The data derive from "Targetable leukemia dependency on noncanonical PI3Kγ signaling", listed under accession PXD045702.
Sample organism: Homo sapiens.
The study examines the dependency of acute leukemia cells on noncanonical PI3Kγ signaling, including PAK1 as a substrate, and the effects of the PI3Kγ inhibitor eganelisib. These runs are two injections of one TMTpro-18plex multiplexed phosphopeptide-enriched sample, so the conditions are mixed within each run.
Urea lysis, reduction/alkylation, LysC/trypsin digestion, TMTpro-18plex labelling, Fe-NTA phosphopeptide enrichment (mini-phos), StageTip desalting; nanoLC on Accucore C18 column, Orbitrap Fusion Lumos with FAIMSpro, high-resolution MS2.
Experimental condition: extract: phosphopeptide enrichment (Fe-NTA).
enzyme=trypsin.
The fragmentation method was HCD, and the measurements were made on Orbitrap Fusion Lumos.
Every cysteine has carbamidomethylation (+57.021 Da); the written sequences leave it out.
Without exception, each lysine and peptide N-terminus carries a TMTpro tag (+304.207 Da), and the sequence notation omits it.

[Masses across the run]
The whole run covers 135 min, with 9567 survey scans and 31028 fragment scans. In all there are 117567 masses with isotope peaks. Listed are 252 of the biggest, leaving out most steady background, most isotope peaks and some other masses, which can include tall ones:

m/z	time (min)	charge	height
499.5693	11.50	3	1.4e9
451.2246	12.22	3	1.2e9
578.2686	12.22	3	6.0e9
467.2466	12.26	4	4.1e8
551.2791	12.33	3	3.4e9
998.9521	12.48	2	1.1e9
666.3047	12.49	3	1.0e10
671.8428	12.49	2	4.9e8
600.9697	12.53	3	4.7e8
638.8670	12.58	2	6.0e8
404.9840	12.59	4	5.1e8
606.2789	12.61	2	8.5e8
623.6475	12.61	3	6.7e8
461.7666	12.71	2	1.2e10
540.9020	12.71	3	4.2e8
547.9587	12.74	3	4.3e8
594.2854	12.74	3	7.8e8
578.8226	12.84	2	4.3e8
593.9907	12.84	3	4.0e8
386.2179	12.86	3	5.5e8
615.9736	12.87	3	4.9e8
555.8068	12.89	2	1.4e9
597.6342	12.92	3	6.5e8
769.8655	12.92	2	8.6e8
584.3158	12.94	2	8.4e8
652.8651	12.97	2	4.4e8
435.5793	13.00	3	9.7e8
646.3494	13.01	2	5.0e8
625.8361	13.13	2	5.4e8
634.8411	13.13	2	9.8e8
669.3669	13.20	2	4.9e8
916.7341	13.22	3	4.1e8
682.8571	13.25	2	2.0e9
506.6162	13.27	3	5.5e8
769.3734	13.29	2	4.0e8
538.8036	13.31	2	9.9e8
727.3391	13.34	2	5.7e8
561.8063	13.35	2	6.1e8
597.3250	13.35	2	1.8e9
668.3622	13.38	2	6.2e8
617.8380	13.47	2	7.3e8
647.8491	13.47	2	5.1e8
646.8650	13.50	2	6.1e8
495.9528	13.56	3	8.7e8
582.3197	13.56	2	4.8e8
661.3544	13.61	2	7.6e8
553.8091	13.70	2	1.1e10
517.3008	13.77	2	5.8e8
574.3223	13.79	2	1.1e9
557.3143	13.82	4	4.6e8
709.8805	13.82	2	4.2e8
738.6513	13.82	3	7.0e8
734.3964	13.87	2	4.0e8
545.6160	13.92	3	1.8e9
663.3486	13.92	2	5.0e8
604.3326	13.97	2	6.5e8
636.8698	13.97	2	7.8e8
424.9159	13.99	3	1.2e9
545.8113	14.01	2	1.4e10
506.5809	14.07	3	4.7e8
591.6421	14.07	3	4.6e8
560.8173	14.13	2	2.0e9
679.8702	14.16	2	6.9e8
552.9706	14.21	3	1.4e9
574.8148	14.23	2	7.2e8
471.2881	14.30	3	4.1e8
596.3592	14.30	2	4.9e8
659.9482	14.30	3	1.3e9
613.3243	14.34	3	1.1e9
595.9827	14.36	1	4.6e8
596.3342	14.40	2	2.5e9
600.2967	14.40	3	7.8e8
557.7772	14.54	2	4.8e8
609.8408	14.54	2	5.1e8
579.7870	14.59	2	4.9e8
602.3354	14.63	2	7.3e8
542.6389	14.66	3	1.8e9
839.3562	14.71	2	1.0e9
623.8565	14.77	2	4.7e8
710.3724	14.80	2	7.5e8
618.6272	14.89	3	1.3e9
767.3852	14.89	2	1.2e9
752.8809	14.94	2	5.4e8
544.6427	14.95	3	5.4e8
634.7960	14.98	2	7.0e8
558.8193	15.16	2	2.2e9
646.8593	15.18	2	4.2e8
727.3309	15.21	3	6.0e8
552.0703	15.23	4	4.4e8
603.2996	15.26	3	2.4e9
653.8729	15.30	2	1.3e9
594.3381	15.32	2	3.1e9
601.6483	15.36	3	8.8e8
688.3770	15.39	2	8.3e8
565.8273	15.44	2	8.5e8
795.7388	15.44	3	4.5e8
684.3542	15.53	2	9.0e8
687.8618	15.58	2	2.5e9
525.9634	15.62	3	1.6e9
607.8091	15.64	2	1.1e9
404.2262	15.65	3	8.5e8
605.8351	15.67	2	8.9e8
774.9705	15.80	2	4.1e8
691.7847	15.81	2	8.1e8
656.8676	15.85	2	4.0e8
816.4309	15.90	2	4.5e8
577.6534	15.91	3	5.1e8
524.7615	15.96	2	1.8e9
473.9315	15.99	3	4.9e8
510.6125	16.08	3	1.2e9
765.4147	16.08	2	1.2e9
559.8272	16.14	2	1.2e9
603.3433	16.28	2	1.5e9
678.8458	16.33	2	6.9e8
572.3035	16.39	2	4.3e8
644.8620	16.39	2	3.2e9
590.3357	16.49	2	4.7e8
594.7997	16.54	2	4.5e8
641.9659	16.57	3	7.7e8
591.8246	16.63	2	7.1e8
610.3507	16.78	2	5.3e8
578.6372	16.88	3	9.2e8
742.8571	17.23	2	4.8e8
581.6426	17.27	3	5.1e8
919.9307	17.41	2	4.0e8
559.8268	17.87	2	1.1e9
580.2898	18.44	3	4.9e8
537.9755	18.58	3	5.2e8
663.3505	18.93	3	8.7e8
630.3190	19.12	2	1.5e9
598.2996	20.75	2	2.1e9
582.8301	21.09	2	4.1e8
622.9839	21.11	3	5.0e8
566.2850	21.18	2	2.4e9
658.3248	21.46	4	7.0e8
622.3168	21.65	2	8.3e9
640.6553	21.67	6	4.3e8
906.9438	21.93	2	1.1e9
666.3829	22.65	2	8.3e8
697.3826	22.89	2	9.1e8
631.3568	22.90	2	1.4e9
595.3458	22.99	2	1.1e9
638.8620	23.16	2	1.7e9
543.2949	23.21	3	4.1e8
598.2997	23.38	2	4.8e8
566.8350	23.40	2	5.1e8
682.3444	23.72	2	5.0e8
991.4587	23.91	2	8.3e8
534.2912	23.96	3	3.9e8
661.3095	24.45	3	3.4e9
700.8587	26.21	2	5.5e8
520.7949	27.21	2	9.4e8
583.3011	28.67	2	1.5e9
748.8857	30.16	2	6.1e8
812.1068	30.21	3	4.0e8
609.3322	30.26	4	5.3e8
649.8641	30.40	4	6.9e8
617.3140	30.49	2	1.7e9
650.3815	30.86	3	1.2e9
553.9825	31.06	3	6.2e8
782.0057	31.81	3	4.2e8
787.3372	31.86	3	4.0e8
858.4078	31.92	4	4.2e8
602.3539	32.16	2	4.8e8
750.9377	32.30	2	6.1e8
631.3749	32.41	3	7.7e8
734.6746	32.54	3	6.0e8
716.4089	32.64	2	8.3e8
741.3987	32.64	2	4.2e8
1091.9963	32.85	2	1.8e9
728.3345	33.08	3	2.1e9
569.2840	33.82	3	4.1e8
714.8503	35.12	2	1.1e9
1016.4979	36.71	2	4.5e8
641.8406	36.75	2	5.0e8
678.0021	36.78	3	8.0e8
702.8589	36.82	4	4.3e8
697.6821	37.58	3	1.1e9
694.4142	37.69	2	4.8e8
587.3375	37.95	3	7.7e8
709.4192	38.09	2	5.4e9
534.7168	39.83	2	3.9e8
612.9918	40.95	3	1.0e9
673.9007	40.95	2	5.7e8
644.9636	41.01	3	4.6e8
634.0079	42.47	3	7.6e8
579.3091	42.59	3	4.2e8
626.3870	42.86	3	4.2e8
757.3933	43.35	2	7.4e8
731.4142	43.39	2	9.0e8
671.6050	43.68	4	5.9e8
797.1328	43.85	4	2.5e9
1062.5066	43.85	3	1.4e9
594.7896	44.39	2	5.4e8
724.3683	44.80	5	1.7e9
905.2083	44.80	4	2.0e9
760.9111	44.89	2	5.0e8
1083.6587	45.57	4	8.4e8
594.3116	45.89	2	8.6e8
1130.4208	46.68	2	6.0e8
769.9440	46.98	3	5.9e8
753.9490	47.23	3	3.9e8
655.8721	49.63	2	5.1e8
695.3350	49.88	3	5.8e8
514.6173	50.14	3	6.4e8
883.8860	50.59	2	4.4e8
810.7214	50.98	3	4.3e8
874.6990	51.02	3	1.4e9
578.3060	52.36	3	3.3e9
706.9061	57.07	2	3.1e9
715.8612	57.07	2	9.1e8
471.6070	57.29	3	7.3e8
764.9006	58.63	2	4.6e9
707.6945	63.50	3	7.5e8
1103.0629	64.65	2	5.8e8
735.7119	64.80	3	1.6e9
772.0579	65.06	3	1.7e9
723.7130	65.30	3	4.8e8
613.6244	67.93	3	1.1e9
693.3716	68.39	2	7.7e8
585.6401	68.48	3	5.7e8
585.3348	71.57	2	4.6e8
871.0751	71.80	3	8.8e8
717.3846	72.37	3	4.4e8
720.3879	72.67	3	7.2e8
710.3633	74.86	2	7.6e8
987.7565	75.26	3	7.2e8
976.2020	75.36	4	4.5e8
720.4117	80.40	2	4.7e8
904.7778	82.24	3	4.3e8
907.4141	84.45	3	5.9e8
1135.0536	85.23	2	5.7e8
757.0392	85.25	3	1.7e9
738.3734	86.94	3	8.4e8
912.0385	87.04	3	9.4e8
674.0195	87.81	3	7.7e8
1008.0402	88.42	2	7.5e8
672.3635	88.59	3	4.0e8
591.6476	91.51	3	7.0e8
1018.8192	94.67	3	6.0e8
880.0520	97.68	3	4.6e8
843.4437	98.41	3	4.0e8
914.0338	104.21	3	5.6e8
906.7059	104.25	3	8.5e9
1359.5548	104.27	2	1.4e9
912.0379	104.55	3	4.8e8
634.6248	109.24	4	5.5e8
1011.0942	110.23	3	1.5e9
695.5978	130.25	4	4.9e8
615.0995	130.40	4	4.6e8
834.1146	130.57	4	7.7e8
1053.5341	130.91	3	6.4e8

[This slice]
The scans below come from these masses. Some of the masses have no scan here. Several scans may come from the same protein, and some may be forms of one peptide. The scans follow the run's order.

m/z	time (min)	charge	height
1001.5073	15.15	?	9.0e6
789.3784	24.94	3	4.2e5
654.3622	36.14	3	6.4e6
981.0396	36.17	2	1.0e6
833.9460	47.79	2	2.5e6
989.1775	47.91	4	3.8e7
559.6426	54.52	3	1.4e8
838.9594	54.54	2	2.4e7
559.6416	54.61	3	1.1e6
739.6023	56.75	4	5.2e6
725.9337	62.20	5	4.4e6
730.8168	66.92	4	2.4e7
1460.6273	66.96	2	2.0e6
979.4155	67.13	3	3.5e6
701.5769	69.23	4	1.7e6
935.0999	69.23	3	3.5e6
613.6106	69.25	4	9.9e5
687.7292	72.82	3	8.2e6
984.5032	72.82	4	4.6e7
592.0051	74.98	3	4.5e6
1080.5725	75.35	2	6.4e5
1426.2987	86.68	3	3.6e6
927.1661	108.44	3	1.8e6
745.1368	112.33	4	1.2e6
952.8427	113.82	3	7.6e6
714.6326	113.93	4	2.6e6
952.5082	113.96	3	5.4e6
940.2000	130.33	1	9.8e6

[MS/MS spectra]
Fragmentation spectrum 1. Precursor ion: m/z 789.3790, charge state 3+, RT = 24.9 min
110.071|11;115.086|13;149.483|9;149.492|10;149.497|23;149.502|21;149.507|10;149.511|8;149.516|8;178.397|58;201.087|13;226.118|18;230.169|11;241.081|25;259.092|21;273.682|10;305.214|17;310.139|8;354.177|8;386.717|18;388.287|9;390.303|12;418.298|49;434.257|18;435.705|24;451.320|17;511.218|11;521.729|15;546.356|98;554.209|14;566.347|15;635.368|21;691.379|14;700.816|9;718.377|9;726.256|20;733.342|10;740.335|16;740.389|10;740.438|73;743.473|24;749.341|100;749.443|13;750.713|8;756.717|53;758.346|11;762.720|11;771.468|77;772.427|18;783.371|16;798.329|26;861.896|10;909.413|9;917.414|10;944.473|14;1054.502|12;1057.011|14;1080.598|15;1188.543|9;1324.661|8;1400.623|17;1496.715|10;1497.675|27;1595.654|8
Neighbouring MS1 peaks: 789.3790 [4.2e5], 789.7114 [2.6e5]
Sequence: IQPQPPDEDGDHS(ph)DK [confident, 99%]
Fragment assignments:
749.341  y11-H3PO4++
546.356  b2+
771.468  b4+
756.717  precursor-H3PO4+++
418.298  b1+
1497.675  y11-H3PO4+
798.329  y11++
435.705  y4++
743.473  a4+
635.368  y3-H3PO4+
386.717  y4-H3PO4++
772.427  y4-H3PO4+
226.118  internal-QP
1400.623  y10-H3PO4+
451.320  y1+
305.214  intact tag
783.371  precursor-H2O+++
566.347  y2+
521.729  y6++
1080.598  b7+
554.209  internal-PPDED
944.473  y6-H3PO4+
390.303  a1+
110.071  imm(H)
1496.715  b11+
861.896  y13-H3PO4++
733.342  y3+
700.816  y10-H3PO4++
909.413  b14-H3PO4++
1188.543  y8-H3PO4+
1595.654  y11+
1324.661  b9+
310.139  internal-PPD
354.177  internal-QPQ

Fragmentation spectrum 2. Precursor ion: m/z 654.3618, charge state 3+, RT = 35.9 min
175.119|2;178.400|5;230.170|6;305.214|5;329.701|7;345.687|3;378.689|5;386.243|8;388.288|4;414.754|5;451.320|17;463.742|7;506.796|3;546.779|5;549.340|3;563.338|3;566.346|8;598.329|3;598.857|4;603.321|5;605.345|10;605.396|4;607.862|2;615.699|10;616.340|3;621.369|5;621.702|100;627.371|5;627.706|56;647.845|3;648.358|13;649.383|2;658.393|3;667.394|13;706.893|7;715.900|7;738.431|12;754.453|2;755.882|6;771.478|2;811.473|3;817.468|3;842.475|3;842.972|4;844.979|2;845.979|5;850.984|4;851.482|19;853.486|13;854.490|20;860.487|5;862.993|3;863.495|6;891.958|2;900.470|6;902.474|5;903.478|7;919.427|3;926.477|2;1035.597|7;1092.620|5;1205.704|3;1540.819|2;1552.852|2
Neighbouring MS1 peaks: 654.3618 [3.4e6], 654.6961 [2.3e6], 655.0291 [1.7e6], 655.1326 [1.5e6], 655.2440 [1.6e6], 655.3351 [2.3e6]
Sequence: QRS(ph)LGPSLATDK [confident, 98%]
Fragment assignments:
621.702  precursor-H3PO4+++
451.320  y1+
648.358  precursor-H2O+++
667.394  y3+
738.431  y4+
386.243  b4-H3PO4++
566.346  y2+
1035.597  y7+
329.701  b3-H3PO4++
463.742  b5++
706.893  b11-H3PO4++
755.882  b11++
378.689  b3++
305.214  intact tag
414.754  b5-H3PO4++
1092.620  y8+
603.321  b8-H2O++
546.779  b7-H2O++
598.857  b9-H3PO4++
563.338  b8-H3PO4++
647.845  b9++
1205.704  y9+
506.796  b7-H3PO4++
658.393  b3-H3PO4+
649.383  y3-H2O+
926.477  b5+
771.478  b4-H3PO4+

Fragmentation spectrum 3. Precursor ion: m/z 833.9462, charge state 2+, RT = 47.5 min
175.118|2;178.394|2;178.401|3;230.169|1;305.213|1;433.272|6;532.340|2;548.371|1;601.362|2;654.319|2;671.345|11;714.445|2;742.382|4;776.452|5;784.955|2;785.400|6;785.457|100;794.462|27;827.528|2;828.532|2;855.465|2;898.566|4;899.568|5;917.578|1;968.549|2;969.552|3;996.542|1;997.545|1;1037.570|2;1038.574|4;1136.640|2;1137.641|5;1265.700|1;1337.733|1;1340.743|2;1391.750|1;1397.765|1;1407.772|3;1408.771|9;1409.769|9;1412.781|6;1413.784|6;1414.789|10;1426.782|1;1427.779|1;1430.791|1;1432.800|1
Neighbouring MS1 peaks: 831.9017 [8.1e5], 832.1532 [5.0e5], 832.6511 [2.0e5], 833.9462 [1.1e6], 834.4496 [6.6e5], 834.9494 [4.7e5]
Sequence: QVS(ph)LIAPPQSSR [confident, 99%]
Fragment assignments:
671.345  y6+
433.272  b1+
742.382  y7+
898.566  b6-H3PO4+
784.955  precursor-H3PO4++
714.445  b4-H3PO4+
532.340  b2+
601.362  b3-H3PO4+
827.528  b5-H3PO4+
654.319  y6-NH3+
175.118  y1+
855.465  y8+
968.549  y9+
1136.640  y11-H3PO4+
1037.570  y10-H3PO4+
997.545  b6+ 13C
305.213  intact tag
996.542  b6+

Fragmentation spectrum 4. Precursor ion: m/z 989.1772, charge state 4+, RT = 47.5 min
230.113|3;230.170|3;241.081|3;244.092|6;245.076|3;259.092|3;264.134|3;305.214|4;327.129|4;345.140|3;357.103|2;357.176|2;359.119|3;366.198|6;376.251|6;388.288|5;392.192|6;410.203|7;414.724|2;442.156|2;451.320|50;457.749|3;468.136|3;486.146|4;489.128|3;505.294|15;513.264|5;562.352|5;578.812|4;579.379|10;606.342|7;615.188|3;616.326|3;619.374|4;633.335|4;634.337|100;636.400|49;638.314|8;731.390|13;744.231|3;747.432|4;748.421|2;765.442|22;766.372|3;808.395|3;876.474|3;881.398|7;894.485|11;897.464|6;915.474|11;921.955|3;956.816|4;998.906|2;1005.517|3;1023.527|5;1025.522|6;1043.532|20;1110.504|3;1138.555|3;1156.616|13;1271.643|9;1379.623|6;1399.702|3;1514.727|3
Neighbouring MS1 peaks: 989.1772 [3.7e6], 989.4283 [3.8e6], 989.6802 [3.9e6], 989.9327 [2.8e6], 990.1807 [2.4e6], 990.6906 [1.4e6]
Sequence: AEEPPSQLDQDTQVQDM(ox)DEGS(ph)DDEEEGQK [confident, 98%]
Fragment assignments:
634.337  b3+
451.320  y1+
636.400  y3+
765.442  y4+
1043.532  b7+
505.294  b2+
1156.616  b8+
731.390  b4+
915.474  b6+
894.485  y5+
579.379  y2+
1271.643  b9+
638.314  internal-PPSQLD
606.342  a3+
410.203  internal-PPSQ
376.251  b1+
1379.623  y10-H3PO4+
1025.522  b7-H2O+
897.464  b6-H2O+
244.092  internal-DQ
1023.527  y6+
562.352  y2-NH3+
619.374  y3-NH3+
747.432  y4-H2O+
305.214  intact tag
327.129  internal-QDT-H2O
1399.702  b10+
1005.517  y6-H2O+
241.081  internal-EE-H2O
1138.555  y7+
259.092  internal-EE
345.140  internal-QDT
876.474  y5-H2O+
230.113  internal-TQ
1514.727  b11+
359.119  internal-DQD
616.326  b3-H2O+
245.076  internal-DE
357.176  internal-QLD
748.421  y4-NH3+

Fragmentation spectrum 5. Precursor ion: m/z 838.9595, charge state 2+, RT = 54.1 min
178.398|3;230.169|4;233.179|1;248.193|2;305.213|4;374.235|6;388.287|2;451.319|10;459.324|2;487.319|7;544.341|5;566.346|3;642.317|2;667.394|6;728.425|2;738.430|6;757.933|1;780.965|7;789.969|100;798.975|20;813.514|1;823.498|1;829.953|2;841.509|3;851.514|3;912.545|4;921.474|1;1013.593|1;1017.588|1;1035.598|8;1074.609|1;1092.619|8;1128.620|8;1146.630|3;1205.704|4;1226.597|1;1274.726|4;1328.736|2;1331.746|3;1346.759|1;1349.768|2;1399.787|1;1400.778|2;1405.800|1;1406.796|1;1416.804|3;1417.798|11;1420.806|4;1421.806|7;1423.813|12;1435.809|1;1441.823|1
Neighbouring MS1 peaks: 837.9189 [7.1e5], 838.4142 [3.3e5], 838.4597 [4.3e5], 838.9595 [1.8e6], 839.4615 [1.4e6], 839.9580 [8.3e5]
Compared with scan 2, this peptide measures about 284.16 Da lighter. The peaks in common include that scan's y1+, y2+, y3+, y4+, y7+, y8+ and y9+. Moved by the same mass: scan 2's b5+ to 642.317 (b3+ here).
Sequence: S(ph)LGPSLATDK [confident, 99%]
Fragment assignments:
789.969  precursor-H3PO4++
451.319  y1+
1092.619  y8+
1128.620  b9-H3PO4+
1035.598  y7+
487.319  b2-H3PO4+
738.430  y4+
667.394  y3+
544.341  b3-H3PO4+
1205.704  y9+
912.545  b7-H3PO4+
305.213  intact tag
841.509  b6-H3PO4+
566.346  y2+
851.514  y5+
829.953  precursor-H2O++
728.425  b5-H3PO4+
642.317  b3+
1013.593  b8-H3PO4+
1017.588  y7-H2O+
1226.597  b9+
1074.609  y8-H2O+
921.474  b6-H2O+

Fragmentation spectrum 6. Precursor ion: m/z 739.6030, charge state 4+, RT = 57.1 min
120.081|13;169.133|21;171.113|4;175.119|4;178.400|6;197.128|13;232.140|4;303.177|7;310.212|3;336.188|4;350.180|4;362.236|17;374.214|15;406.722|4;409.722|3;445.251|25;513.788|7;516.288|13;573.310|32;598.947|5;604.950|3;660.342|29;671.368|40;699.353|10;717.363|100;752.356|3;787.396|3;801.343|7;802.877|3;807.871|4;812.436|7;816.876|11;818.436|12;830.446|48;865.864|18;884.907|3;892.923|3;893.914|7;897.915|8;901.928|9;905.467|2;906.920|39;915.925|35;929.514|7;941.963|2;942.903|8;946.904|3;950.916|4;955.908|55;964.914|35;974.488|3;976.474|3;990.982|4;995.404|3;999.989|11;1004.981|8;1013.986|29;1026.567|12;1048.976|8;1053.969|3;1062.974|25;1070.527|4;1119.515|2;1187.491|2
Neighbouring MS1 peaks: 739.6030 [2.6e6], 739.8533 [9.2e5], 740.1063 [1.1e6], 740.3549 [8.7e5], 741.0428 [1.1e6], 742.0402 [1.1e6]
Sequence: no reliable match

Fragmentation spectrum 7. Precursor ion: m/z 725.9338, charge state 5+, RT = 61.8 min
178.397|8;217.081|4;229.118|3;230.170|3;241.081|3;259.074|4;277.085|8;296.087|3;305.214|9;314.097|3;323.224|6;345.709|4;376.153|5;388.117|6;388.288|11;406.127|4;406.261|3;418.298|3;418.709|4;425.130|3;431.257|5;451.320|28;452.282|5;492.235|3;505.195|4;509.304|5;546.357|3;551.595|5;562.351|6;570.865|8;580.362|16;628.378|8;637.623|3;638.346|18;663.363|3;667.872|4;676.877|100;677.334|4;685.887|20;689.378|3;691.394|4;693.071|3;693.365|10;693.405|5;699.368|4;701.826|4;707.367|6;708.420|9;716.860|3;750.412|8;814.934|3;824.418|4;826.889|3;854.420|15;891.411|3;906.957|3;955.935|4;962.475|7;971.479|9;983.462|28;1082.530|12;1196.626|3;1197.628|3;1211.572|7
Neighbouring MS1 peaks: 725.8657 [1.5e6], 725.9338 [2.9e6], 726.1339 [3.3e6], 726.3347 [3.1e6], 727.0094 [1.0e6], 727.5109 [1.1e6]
Sequence: FGESEEVEM(ox)EVES(ph)DEEDDKQEK [confident, 99%]
Fragment assignments:
983.462  b6+
451.320  y1+
685.887  y6++
638.346  b3+
580.362  y2+
854.420  b5+
1082.530  b7+
971.479  y11-H3PO4++
305.214  intact tag
708.420  y3+
570.865  y4++
750.412  y7++
628.378  y5++
277.085  internal-EM(ox)
1211.572  b8+
388.117  internal-EM(ox)E-H2O
707.367  b4-H2O+
562.351  y2-H2O+
452.282  b1+
509.304  b2+
376.153  internal-VEM(ox)
259.074  internal-EM(ox)-H2O
217.081  internal-ES
345.709  y3-H2O++
406.127  internal-EM(ox)E
691.394  y3-NH3+
505.195  internal-EVEM(ox)
663.363  internal-DDK
229.118  internal-EV
814.934  y8++
906.957  y10-H3PO4++

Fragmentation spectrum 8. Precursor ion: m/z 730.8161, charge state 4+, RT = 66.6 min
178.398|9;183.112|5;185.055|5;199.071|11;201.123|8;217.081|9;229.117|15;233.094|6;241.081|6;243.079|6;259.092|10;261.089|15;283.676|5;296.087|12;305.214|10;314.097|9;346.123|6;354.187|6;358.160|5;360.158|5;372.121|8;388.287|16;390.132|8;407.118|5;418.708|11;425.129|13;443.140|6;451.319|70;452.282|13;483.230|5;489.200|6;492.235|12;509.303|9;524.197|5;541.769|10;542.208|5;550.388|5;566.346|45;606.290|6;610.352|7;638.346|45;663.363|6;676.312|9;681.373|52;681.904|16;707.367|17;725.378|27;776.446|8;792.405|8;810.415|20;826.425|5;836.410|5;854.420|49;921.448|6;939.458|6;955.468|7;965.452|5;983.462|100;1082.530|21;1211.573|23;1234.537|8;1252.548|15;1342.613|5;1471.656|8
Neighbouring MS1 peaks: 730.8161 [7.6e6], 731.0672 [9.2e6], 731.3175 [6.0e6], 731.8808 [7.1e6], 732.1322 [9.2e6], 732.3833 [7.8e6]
Against scan 7, this peptide measures about 705.40 Da lighter. Recurring here: that scan's b1+, b2+, b3+, b5+, b6+, b7+, b8+ and y1+.
Sequence: FGESEEVEMEVES(ph)DEEDDK [confident, 99%]
Fragment assignments:
983.462  b6+
451.319  y1+
681.373  y3+
854.420  b5+
566.346  y2+
638.346  b3+
725.378  b4+
1211.573  b8+
1082.530  b7+
810.415  y4+
707.367  b4-H2O+
1252.548  y8-H3PO4+
261.089  internal-EM
229.117  internal-EV
452.282  b1+
199.071  internal-ES-H2O
305.214  intact tag
259.092  internal-EE
676.312  y9-H3PO4++
509.303  b2+
217.081  internal-ES
1471.656  b10+
390.132  internal-EME
201.123  internal-EV-CO
792.405  y4-H2O+
372.121  internal-EME-H2O
610.352  a3+
955.468  a6+
241.081  internal-EE-H2O
489.200  internal-EVEM
346.123  internal-ESE
233.094  internal-EM-CO
939.458  y5+
243.079  internal-EM-H2O
663.363  y3-H2O+
921.448  y5-H2O+
358.160  internal-EEV
360.158  internal-VEM
826.425  a5+
1342.613  b9+
283.676  y2++
836.410  b5-H2O+
965.452  b6-H2O+

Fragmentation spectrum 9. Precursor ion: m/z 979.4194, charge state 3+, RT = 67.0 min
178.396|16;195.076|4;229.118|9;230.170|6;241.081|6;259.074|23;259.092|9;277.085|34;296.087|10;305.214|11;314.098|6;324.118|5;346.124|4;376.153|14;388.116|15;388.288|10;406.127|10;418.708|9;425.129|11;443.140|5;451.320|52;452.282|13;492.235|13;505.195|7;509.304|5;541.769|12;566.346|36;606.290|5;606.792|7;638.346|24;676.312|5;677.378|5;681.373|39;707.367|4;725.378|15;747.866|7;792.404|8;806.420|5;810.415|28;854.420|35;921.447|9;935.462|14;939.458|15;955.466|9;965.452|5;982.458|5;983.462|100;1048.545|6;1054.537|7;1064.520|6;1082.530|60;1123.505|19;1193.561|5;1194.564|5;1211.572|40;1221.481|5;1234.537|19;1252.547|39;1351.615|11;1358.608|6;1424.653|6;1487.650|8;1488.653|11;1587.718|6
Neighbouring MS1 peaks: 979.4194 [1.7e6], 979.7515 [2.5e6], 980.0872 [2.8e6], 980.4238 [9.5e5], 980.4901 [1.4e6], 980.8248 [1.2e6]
Against scan 8, the neutral mass is about 16.00 Da heavier. The peaks in common include scan 8's b6+, b7+, b8+, y1+, y2+, y3+, y4+ and y5+. Moved by the same mass: that scan's b9+ to 1358.608, b10+ to 1487.650.
Sequence: FGESEEVEM(ox)EVES(ph)DEEDDK [confident, 99%]
Fragment assignments:
983.462  b6+
1082.530  b7+
451.320  y1+
1211.572  b8+
1252.547  y8-H3PO4+
681.373  y3+
566.346  y2+
854.420  b5+
277.085  internal-EM(ox)
810.415  y4+
638.346  b3+
259.074  internal-EM(ox)-H2O
1123.505  y7-H3PO4+
388.116  internal-EM(ox)E-H2O
725.378  b4+
939.458  y5+
376.153  internal-VEM(ox)
452.282  b1+
1488.653  b10+ 13C
305.214  intact tag
1351.615  y9-H3PO4+
406.127  internal-EM(ox)E
229.118  internal-EV
921.447  y5-H2O+
955.466  a6+
259.092  internal-EE
792.404  y4-H2O+
1487.650  b10+
505.195  internal-EVEM(ox)
1054.537  a7+
1358.608  b9+
1064.520  b7-H2O+
241.081  internal-EE-H2O
1221.481  y7+
509.304  b2+
676.312  y9-H3PO4++
965.452  b6-H2O+
1194.564  b8-H2O+ 13C
1193.561  b8-H2O+
346.124  internal-ESE
707.367  b4-H2O+

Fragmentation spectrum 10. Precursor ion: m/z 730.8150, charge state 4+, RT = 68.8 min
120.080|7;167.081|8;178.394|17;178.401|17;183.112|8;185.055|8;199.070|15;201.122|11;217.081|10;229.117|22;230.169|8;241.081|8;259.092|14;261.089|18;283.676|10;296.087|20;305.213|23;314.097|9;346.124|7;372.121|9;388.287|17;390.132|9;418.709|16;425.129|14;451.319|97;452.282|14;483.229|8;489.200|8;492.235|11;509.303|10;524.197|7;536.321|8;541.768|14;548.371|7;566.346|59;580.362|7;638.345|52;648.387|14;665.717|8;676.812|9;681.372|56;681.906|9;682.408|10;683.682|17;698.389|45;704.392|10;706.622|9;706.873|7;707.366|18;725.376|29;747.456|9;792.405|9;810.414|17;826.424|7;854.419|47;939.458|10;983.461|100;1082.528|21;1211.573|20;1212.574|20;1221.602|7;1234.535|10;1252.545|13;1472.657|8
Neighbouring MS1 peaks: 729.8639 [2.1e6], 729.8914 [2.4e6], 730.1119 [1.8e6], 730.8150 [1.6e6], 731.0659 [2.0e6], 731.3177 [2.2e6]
Same precursor as scan 8, but 2 min later. Recurring here: scan 8's b7+, b8+, y1+, y2+, y2++, y3+, y4+ and y5+.
Sequence: FGESEEVEMEVES(ph)DEEDDK [confident, 99%]
Fragment assignments:
983.461  b6+
451.319  y1+
566.346  y2+
681.372  y3+
638.345  b3+
854.419  b5+
725.376  b4+
305.213  intact tag
229.117  internal-EV
1082.528  b7+
1212.574  b8+ 13C
1211.573  b8+
261.089  internal-EM
707.366  b4-H2O+
810.414  y4+
199.070  internal-ES-H2O
452.282  b1+
259.092  internal-EE
1252.545  y8-H3PO4+
201.122  internal-EV-CO
283.676  y2++
217.081  internal-ES
509.303  b2+
939.458  y5+
390.132  internal-EME
372.121  internal-EME-H2O
792.405  y4-H2O+
489.200  internal-EVEM
241.081  internal-EE-H2O
346.124  internal-ESE
120.080  imm(F)
826.424  a5+

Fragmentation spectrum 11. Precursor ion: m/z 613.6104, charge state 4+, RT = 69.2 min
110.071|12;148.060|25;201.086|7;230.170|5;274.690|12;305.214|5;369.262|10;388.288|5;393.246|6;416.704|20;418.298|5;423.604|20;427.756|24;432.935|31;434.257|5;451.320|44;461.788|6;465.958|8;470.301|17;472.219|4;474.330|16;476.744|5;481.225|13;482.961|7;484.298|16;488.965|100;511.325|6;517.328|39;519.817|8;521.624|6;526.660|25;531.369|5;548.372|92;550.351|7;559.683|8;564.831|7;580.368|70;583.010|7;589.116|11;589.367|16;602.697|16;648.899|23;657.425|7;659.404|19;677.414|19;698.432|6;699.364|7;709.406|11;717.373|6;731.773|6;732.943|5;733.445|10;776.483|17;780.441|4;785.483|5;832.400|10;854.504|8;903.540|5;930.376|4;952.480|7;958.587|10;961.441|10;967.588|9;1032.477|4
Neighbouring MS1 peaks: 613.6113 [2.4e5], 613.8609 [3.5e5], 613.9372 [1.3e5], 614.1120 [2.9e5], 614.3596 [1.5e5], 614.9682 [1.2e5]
Sequence: KPLPDHVS(ph)IVEPK [confident, 99%]
Fragment assignments:
548.372  y2+
580.368  b5++
451.320  y1+
432.935  b6+++
648.899  b6++
677.414  y3+
659.404  y3-H2O+
776.483  y4+
589.367  precursor-H3PO4++++ 13C
474.330  b3++
274.690  y2++
110.071  imm(H)
589.116  precursor-H3PO4++++
958.587  y6-H3PO4+
369.262  b1++
465.958  b7+++
521.624  b8+++
698.432  b7++
903.540  b11-H3PO4++
732.943  b8-H3PO4++
305.214  intact tag

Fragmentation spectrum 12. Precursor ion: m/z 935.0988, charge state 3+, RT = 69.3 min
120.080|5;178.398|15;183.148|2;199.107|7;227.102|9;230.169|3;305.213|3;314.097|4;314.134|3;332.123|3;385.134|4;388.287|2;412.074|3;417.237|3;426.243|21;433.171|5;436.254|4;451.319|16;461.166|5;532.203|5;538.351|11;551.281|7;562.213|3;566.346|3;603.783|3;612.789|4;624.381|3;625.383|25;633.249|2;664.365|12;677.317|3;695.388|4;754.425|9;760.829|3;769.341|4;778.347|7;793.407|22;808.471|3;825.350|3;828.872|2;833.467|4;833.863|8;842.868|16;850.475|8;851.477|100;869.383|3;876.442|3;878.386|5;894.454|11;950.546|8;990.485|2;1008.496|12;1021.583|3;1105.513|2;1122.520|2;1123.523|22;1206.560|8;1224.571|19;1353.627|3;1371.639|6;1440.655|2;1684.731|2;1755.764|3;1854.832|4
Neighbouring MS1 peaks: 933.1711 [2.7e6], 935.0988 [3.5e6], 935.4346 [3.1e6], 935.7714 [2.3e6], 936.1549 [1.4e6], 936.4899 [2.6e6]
Sequence: MDIETNDTFS(ph)DEAVPESSK [fairly confident, 95%]
Fragment assignments:
851.477  y5+
625.383  y3+
793.407  b4+
1123.523  b7+
426.243  y5++
1224.571  b8+
451.319  y1+
664.365  b3+
1008.496  b6+
894.454  b5+
538.351  y2+
227.102  internal-PE
754.425  y4+
1206.560  b8-H2O+
950.546  y6+
551.281  b2+
199.107  internal-PE-CO
1371.639  b9+
120.080  imm(F)
833.467  y5-H2O+
1854.832  b14-H3PO4+
436.254  b1+
305.213  intact tag
1755.764  b13-H3PO4+
1353.627  b9-H2O+
417.237  y5-H2O++
314.134  internal-PES
412.074  internal-S(ph)DE
1021.583  y7+
876.442  b5-H2O+
1105.513  b7-H2O+
990.485  b6-H2O+
1440.655  b10-H3PO4+
1684.731  b12-H3PO4+

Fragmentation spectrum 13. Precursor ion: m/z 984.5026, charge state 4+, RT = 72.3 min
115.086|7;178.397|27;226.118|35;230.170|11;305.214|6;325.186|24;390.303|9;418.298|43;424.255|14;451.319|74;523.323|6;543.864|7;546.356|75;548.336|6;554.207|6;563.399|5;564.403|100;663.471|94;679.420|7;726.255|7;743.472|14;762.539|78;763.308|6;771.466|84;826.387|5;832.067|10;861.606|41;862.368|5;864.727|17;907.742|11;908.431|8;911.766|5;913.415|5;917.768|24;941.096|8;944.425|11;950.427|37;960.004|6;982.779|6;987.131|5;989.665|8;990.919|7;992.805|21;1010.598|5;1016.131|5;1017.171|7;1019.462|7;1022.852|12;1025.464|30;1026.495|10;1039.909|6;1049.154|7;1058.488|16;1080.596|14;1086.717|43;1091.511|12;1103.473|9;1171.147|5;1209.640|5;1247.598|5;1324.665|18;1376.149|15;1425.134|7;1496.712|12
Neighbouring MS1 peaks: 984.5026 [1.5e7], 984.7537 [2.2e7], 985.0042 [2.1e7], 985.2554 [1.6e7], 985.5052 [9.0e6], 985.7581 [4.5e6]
Compared with scan 1, this peptide measures about 1568.87 Da heavier. The peaks in common include scan 1's b1+, b2+, b4+, b7+, b9+, b11+ and y1+.
Sequence: IQPQPPDEDGDHS(ph)DKEDEQPQVVVLK [confident, 99%]
Fragment assignments:
564.403  y2+
663.471  y3+
771.466  b4+
762.539  y4+
546.356  b2+
451.319  y1+
1086.717  y7+
418.298  b1+
861.606  y5+
950.427  b19+++
226.118  internal-QP
1025.464  b21+++
325.186  internal-PQV
1324.665  b9+
864.727  b17+++
1058.488  b22+++
1376.149  b19-H3PO4++
743.472  a4+
1080.596  b7+
424.255  internal-PQVV
1496.712  b11+
1091.511  b23+++
907.742  b18+++
390.303  a1+
989.665  y6+
1425.134  b19++
543.864  y7++
960.004  precursor-H3PO4++++
523.323  internal-PQVVV
548.336  internal-DK
305.214  intact tag
554.207  internal-PPDED
982.779  b20+++
1010.598  y12++
1247.598  b17-H3PO4++
1171.147  y15-H3PO4++
1209.640  b8+
826.387  b16+++

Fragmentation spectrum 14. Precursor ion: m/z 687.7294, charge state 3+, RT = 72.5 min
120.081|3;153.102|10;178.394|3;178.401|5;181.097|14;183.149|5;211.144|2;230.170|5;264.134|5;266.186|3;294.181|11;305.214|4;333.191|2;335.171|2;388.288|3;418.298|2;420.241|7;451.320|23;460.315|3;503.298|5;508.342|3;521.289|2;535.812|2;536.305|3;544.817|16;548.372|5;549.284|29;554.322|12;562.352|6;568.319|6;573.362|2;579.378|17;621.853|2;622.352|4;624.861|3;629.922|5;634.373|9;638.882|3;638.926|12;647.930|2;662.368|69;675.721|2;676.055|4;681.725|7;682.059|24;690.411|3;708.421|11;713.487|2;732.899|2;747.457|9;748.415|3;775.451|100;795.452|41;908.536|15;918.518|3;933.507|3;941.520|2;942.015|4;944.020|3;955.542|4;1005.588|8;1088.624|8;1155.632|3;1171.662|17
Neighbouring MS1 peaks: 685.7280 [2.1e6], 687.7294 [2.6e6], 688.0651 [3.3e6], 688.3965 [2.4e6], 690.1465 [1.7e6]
Sequence: DEILPTT(-h2o)PISEQK [fairly confident, 85%]; or DEILPT(-h2o)TPISEQK [doubtful, 5%]
Localization is not certain.
Fragment assignments for the leading candidate:
775.451  b4+
662.368  b3+
795.452  y4+
549.284  b2+
682.059  precursor-NH3+++
451.320  y1+
1171.662  y8-H2O+
579.378  y2+
544.817  y7++
908.536  y5+
181.097  internal-T(-h2o)P
294.181  internal-T(-h2o)PI
708.421  y3+
153.102  internal-T(-h2o)P-CO
747.457  a4+
634.373  a3+
1088.624  y7+
1005.588  y6+
681.725  precursor-H2O+++
420.241  b1+
562.352  y2-NH3+
183.149  internal-LP-CO
503.298  y6++
305.214  intact tag
955.542  b6-H2O+
536.305  y7-NH3++
690.411  y3-H2O+
521.289  a2+
211.144  internal-LP
535.812  y7-H2O++

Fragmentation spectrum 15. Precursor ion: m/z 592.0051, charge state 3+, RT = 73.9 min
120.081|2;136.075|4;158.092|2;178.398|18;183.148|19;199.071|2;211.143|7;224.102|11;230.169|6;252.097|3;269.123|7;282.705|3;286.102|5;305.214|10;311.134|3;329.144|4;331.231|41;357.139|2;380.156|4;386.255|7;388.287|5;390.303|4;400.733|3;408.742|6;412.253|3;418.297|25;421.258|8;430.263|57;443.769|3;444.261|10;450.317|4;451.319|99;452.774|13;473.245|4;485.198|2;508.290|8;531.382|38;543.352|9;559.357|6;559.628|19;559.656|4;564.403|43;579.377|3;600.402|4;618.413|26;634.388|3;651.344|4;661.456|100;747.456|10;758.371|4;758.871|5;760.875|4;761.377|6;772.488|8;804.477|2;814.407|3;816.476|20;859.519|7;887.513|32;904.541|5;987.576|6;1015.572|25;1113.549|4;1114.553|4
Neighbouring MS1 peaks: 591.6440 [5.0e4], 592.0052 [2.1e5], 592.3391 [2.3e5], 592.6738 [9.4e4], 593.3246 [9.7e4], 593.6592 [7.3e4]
Sequence: LLSES(ph)AQPLK [confident, 99%]
Fragment assignments:
661.456  y3+
451.319  y1+
564.403  y2+
331.231  y3++
531.382  b2+
887.513  b6-H3PO4+
618.413  b3+
1015.572  b7-H3PO4+
418.297  b1+
816.476  b5-H3PO4+
183.148  internal-PL-CO
747.456  b4+
305.214  intact tag
772.488  y4-NH3+
211.143  internal-PL
600.402  b3-H2O+
1114.553  b7+ 13C
1113.549  b7+
390.303  a1+
282.705  y2++

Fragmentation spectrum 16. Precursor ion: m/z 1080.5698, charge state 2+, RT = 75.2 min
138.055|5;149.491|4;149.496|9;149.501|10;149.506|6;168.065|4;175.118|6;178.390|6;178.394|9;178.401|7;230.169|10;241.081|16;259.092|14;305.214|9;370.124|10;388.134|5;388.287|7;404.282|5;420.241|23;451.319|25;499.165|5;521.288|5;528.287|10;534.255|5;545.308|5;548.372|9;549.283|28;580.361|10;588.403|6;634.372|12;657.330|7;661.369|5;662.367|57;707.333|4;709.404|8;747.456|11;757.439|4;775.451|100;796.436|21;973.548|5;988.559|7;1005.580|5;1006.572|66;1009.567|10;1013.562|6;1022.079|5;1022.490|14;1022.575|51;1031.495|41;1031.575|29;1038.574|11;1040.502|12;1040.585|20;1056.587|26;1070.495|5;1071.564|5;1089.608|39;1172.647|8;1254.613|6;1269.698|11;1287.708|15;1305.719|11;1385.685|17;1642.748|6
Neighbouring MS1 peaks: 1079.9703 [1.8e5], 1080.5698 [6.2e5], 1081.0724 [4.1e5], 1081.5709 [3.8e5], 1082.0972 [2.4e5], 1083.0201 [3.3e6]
Sequence: DEILPTTPIS(ph)EQ(deam)K [tentative, 40%]; or another sequence or form [tentative, 60%]
Fragment assignments:
775.451  b4+
662.367  b3+
1089.608  y7-H3PO4+
1031.575  precursor-H3PO4++
549.283  b2+
1056.587  b7-H2O+
451.319  y1+
420.241  b1+
1385.685  y9+
241.081  internal-EQ(deam)-H2O
1287.708  y9-H3PO4+
259.092  internal-EQ(deam)
634.372  a3+
747.456  a4+
580.361  y2+
305.214  intact tag
709.404  y3+
988.559  y6-H3PO4+
521.288  a2+
973.548  b6+
1071.564  precursor-H2O++
545.308  y7-H3PO4++
757.439  b4-H2O+

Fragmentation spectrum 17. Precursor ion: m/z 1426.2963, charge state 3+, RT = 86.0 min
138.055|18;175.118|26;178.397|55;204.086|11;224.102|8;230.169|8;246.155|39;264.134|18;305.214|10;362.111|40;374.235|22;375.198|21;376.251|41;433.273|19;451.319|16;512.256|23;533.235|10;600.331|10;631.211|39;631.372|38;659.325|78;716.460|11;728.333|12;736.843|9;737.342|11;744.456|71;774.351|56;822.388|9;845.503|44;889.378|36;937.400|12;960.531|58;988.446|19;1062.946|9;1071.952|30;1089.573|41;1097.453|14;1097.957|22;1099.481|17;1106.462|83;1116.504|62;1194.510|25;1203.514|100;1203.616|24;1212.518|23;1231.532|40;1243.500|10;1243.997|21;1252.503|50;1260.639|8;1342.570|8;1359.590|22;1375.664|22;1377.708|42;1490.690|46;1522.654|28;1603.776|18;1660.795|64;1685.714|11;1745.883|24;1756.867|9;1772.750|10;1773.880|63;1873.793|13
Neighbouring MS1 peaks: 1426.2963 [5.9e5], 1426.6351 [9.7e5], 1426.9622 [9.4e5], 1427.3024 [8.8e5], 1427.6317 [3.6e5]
Sequence: AGPTLTDENGDDLGLPPS(ph)PGDTSYYQDQVDDFHEAR [confident, 99%]
Fragment assignments:
1203.514  y21-H3PO4++
1106.462  y19-H3PO4++
659.325  y5+
744.456  b5+
1660.795  b14+
1773.880  b15+
1116.504  y9+
960.531  b7+
774.351  y6+
1252.503  y21++
1490.690  b12+
845.503  b6+
1089.573  b8+
376.251  b1+
362.111  internal-PPS(ph)
1231.532  y10+
246.155  y2+
631.211  internal-PPS(ph)PGD
631.372  b4+
889.378  y7+
1071.952  y18++
1522.654  y12+
175.118  y1+
1745.883  a15+
1203.616  b9+
512.256  y4+
1359.590  y11+
1375.664  b11+
375.198  y3+
1243.997  y21-NH3++
988.446  y8+
433.273  b2+
1603.776  b13+
1099.481  y9-NH3+
1873.793  y15+
937.400  y15++
716.460  a5+
1685.714  y13+
1772.750  y14+
1243.500  y21-H2O++
305.214  intact tag
1756.867  b15-NH3+
1062.946  y18-H2O++
1342.570  y11-NH3+
1260.639  b10+

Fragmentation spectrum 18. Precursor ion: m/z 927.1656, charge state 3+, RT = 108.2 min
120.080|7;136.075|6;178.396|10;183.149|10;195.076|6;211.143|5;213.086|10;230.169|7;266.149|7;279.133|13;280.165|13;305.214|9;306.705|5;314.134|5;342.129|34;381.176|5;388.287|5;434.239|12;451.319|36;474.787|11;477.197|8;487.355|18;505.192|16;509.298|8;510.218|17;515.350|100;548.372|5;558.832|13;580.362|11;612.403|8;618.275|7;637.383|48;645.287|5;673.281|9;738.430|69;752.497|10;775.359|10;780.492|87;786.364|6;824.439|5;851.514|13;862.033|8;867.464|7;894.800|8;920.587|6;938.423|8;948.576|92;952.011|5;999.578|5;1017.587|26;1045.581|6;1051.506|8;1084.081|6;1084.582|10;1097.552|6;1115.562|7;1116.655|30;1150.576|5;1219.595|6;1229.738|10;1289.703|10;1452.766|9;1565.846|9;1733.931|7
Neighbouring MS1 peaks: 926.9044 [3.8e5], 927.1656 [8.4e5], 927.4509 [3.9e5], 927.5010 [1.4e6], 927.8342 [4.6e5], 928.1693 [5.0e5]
Sequence: PLPPAPAPDEYLVS(ph)PITGEK [confident, 99%]
Fragment assignments:
515.350  b2+
948.576  b7+
780.492  b5+
738.430  y4+
637.383  y3+
451.319  y1+
342.129  internal-PDE
1116.655  y8-H3PO4+
1017.587  y7-H3PO4+
487.355  a2+
510.218  internal-PAPDE
505.192  internal-PDEY
558.832  y8-H3PO4++
851.514  y5+
434.239  internal-PPAPA
580.362  y2+
474.787  y6++
1229.738  y9-H3PO4+
183.149  internal-LP-CO
1289.703  b10+
752.497  a5+
213.086  internal-PD
1084.582  y18-H3PO4++ 13C
305.214  intact tag
673.281  internal-PAPDEY
1452.766  b11+
1565.846  b12+
509.298  y7-H3PO4++
612.403  b3+
867.464  y13-H3PO4++
266.149  internal-PPA
1733.931  b14-H3PO4+
1115.562  y7+
618.275  internal-PDEYL
1097.552  y7-H2O+
1084.081  y18-H3PO4++
136.075  imm(Y)
920.587  a7+
211.143  internal-LP
381.176  internal-PAPD

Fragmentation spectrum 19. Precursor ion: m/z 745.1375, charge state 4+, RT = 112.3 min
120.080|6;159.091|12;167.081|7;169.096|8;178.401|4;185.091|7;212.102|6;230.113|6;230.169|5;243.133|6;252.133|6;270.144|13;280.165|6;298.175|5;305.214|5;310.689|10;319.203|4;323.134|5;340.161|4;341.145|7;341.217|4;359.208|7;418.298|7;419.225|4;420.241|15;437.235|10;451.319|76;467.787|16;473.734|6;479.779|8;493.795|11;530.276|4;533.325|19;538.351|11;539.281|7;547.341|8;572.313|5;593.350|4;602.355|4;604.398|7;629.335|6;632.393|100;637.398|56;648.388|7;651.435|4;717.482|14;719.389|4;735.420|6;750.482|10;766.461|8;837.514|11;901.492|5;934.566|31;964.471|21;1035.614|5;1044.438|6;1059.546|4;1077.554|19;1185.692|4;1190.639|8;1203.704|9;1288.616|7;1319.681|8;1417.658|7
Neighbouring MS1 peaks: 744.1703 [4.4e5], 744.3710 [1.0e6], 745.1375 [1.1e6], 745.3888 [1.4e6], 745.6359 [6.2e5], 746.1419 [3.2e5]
Sequence: IETS(ph)CSLLEQTQPATPSLWK [leaning, 80%]; or IETSCS(ph)LLEQTQPATPSLWK [doubtful, 20%]
Localization is not certain.
Fragment assignments for the leading candidate:
451.319  y1+
637.398  y2+
934.566  y5+
964.471  b6-H3PO4+
1077.554  b7-H3PO4+
467.787  y5++
270.144  internal-PAT
159.091  imm(W)
837.514  y4+
310.689  y2-NH3++
750.482  y3+
1203.704  y8+
169.096  internal-PA
1190.639  b8-H3PO4+
1319.681  b9-H3PO4+
547.341  b2+
185.091  internal-PS
418.298  b1+
167.081  internal-PS-H2O
1417.658  b9+
1288.616  b8+
648.388  b3+
230.113  internal-QT
280.165  internal-PSL-H2O
1044.438  b6-H2O+
252.133  internal-PAT-H2O
212.102  internal-QT-H2O
243.133  internal-LE
298.175  internal-PSL
305.214  intact tag
1035.614  y6+
1185.692  y8-H2O+
602.355  y8++
593.350  y8-H2O++
319.203  y2++

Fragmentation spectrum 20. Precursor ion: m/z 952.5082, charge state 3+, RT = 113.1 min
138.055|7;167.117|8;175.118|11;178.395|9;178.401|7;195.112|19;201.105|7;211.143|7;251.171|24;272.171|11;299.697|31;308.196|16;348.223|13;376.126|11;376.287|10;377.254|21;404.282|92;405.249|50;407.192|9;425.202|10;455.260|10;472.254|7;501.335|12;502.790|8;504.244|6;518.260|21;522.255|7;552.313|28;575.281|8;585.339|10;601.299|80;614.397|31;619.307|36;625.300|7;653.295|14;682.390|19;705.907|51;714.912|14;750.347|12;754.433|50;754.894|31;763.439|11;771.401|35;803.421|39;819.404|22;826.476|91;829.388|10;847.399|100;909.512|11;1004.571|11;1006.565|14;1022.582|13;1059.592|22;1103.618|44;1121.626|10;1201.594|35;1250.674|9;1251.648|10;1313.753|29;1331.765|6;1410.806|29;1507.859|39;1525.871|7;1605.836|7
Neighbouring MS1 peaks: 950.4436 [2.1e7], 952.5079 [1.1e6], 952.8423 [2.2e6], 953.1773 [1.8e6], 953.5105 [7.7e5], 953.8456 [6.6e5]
Sequence: VPPPPETPMPPPLPPT(ph)PDQVIVR [confident, 99%]
Fragment assignments:
404.282  b1+
826.476  y7+
601.299  y10++
705.907  y13-H3PO4++
405.249  internal-PPPL
754.433  y14-H3PO4++
1103.618  y10-H3PO4+
803.421  y14++
1507.859  y14-H3PO4+
619.307  internal-PPPPET
1201.594  y10+
614.397  y5+
754.894  y13++
1410.806  y13-H3PO4+
1313.753  y12-H3PO4+
552.313  y10-H3PO4++
518.260  internal-PPPPE
195.112  internal-PP
308.196  internal-PPL
653.295  internal-PPETPM
1006.565  y9-H3PO4+
1022.582  b7+
501.335  b2+
909.512  y8-H3PO4+
175.118  y1+
376.126  internal-PPT(ph)
1004.571  b7-H2O+
425.202  internal-PPET
376.287  a1+
455.260  y8-H3PO4++
1250.674  b9+
167.117  internal-PP-CO
211.143  internal-PL
522.255  internal-PPPET
1605.836  y14+
504.244  y8++

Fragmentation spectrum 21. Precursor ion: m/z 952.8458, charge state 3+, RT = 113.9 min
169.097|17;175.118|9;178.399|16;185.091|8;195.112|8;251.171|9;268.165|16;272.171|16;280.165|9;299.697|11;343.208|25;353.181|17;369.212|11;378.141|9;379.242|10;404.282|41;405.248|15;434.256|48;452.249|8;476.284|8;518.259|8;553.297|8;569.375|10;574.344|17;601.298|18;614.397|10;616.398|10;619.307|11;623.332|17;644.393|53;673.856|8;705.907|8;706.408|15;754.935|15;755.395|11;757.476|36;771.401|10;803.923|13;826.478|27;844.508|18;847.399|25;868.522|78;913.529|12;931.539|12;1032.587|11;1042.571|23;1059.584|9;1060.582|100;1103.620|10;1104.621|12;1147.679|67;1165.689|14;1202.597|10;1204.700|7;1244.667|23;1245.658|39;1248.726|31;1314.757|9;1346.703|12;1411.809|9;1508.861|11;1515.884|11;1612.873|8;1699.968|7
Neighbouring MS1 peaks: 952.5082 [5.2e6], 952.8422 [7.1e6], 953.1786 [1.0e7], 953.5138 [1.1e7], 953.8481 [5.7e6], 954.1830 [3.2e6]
Sequence: VPPPPETPMPPPLPPT(ph)PDQVIVR picked at isotope +1 [tentative, 60%]; or VPPPPET(ph)PMPPPLPPTPDQVIVR picked at isotope +1 [doubtful, 15%]; or another sequence or form [doubtful, 25%]
Localization is not certain.
Fragment assignments for the leading candidate:
404.282  b1+
826.478  y7+
601.298  y10++
706.408  y13-H3PO4++ 13C
1104.621  y10-H3PO4+ 13C
1103.620  y10-H3PO4+
614.397  y5+
175.118  y1+
705.907  y13-H3PO4++

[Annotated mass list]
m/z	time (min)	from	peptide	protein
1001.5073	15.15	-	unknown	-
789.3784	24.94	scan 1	IQPQPPDEDGDHS(ph)DK	KIAA1143
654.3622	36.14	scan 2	QRS(ph)LGPSLATDK	TMX1
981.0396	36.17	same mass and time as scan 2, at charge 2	QRS(ph)LGPSLATDK	TMX1
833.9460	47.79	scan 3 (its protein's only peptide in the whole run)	QVS(ph)LIAPPQSSR	ZFP64 (or a close relative) (rests on one peptide)
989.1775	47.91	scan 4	AEEPPSQLDQDTQVQDM(ox)DEGS(ph)DDEEEGQK	SF3A1
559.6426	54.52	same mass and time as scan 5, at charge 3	S(ph)LGPSLATDK	TMX1
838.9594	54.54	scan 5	S(ph)LGPSLATDK	TMX1
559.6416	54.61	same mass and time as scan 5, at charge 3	S(ph)LGPSLATDK	TMX1
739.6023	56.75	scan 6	unknown	-
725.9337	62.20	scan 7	FGESEEVEM(ox)EVES(ph)DEEDDKQEK	SF3A1
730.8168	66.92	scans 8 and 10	FGESEEVEMEVES(ph)DEEDDK	SF3A1
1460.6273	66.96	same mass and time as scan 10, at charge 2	FGESEEVEMEVES(ph)DEEDDK	SF3A1
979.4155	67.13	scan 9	FGESEEVEM(ox)EVES(ph)DEEDDK	SF3A1
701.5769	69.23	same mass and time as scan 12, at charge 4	MDIETNDTFS(ph)DEAVPESSK	NBN
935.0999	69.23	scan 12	MDIETNDTFS(ph)DEAVPESSK	NBN
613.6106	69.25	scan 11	KPLPDHVS(ph)IVEPK	RPS3
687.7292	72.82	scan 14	DEILPTT(-h2o)PISEQK (site uncertain)	RPS3
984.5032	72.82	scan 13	IQPQPPDEDGDHS(ph)DKEDEQPQVVVLK	KIAA1143
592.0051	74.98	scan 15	LLSES(ph)AQPLK	TMX1
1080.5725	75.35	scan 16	DEILPTTPIS(ph)EQ(deam)K (only a guess)	RPS3, if the peptide is right
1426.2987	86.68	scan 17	AGPTLTDENGDDLGLPPS(ph)PGDTSYYQDQVDDFHEAR	UTP3
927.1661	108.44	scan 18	PLPPAPAPDEYLVS(ph)PITGEK	SF3A1
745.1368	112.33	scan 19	IETS(ph)CSLLEQTQPATPSLWK (site uncertain)	NBN
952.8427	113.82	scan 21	VPPPPETPMPPPLPPT(ph)PDQVIVR picked at isotope +1 (uncertain)	SF3A1, if the peptide is right
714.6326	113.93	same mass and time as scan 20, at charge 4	VPPPPETPMPPPLPPT(ph)PDQVIVR	SF3A1
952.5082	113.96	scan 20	VPPPPETPMPPPLPPT(ph)PDQVIVR	SF3A1
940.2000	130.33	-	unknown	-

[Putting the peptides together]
- Scans 1 and 13: 2 peptides of Uncharacterized protein KIAA1143 (KIAA1143, Q96AT1). These scans cover residues 38-63 of its 154 residues.
- Scans 2, 5 and 15: 3 peptides of Thioredoxin-related transmembrane protein 1 (TMX1, Q9H3N1). These scans cover residues 224-233 and 268-279 of its 280 residues.
- Scans 4, 7, 8, 9, 10, 18 and 20: 5 peptides of Splicing factor 3A subunit 1 (SF3A1, Q15459). These scans cover residues 317-390 and 400-419 of its 793 residues. Scan 21 may belong here too.
- Scans 11 and 14: 2 peptides of Small ribosomal subunit protein uS3 (RPS3, P23396). These scans cover residues 202-227 of its 243 residues. Scan 16 may belong here too.
- Scans 12 and 19: 2 peptides of Nibrin (NBN, O60934). These scans cover residues 483-502 and 595-613 of its 754 residues.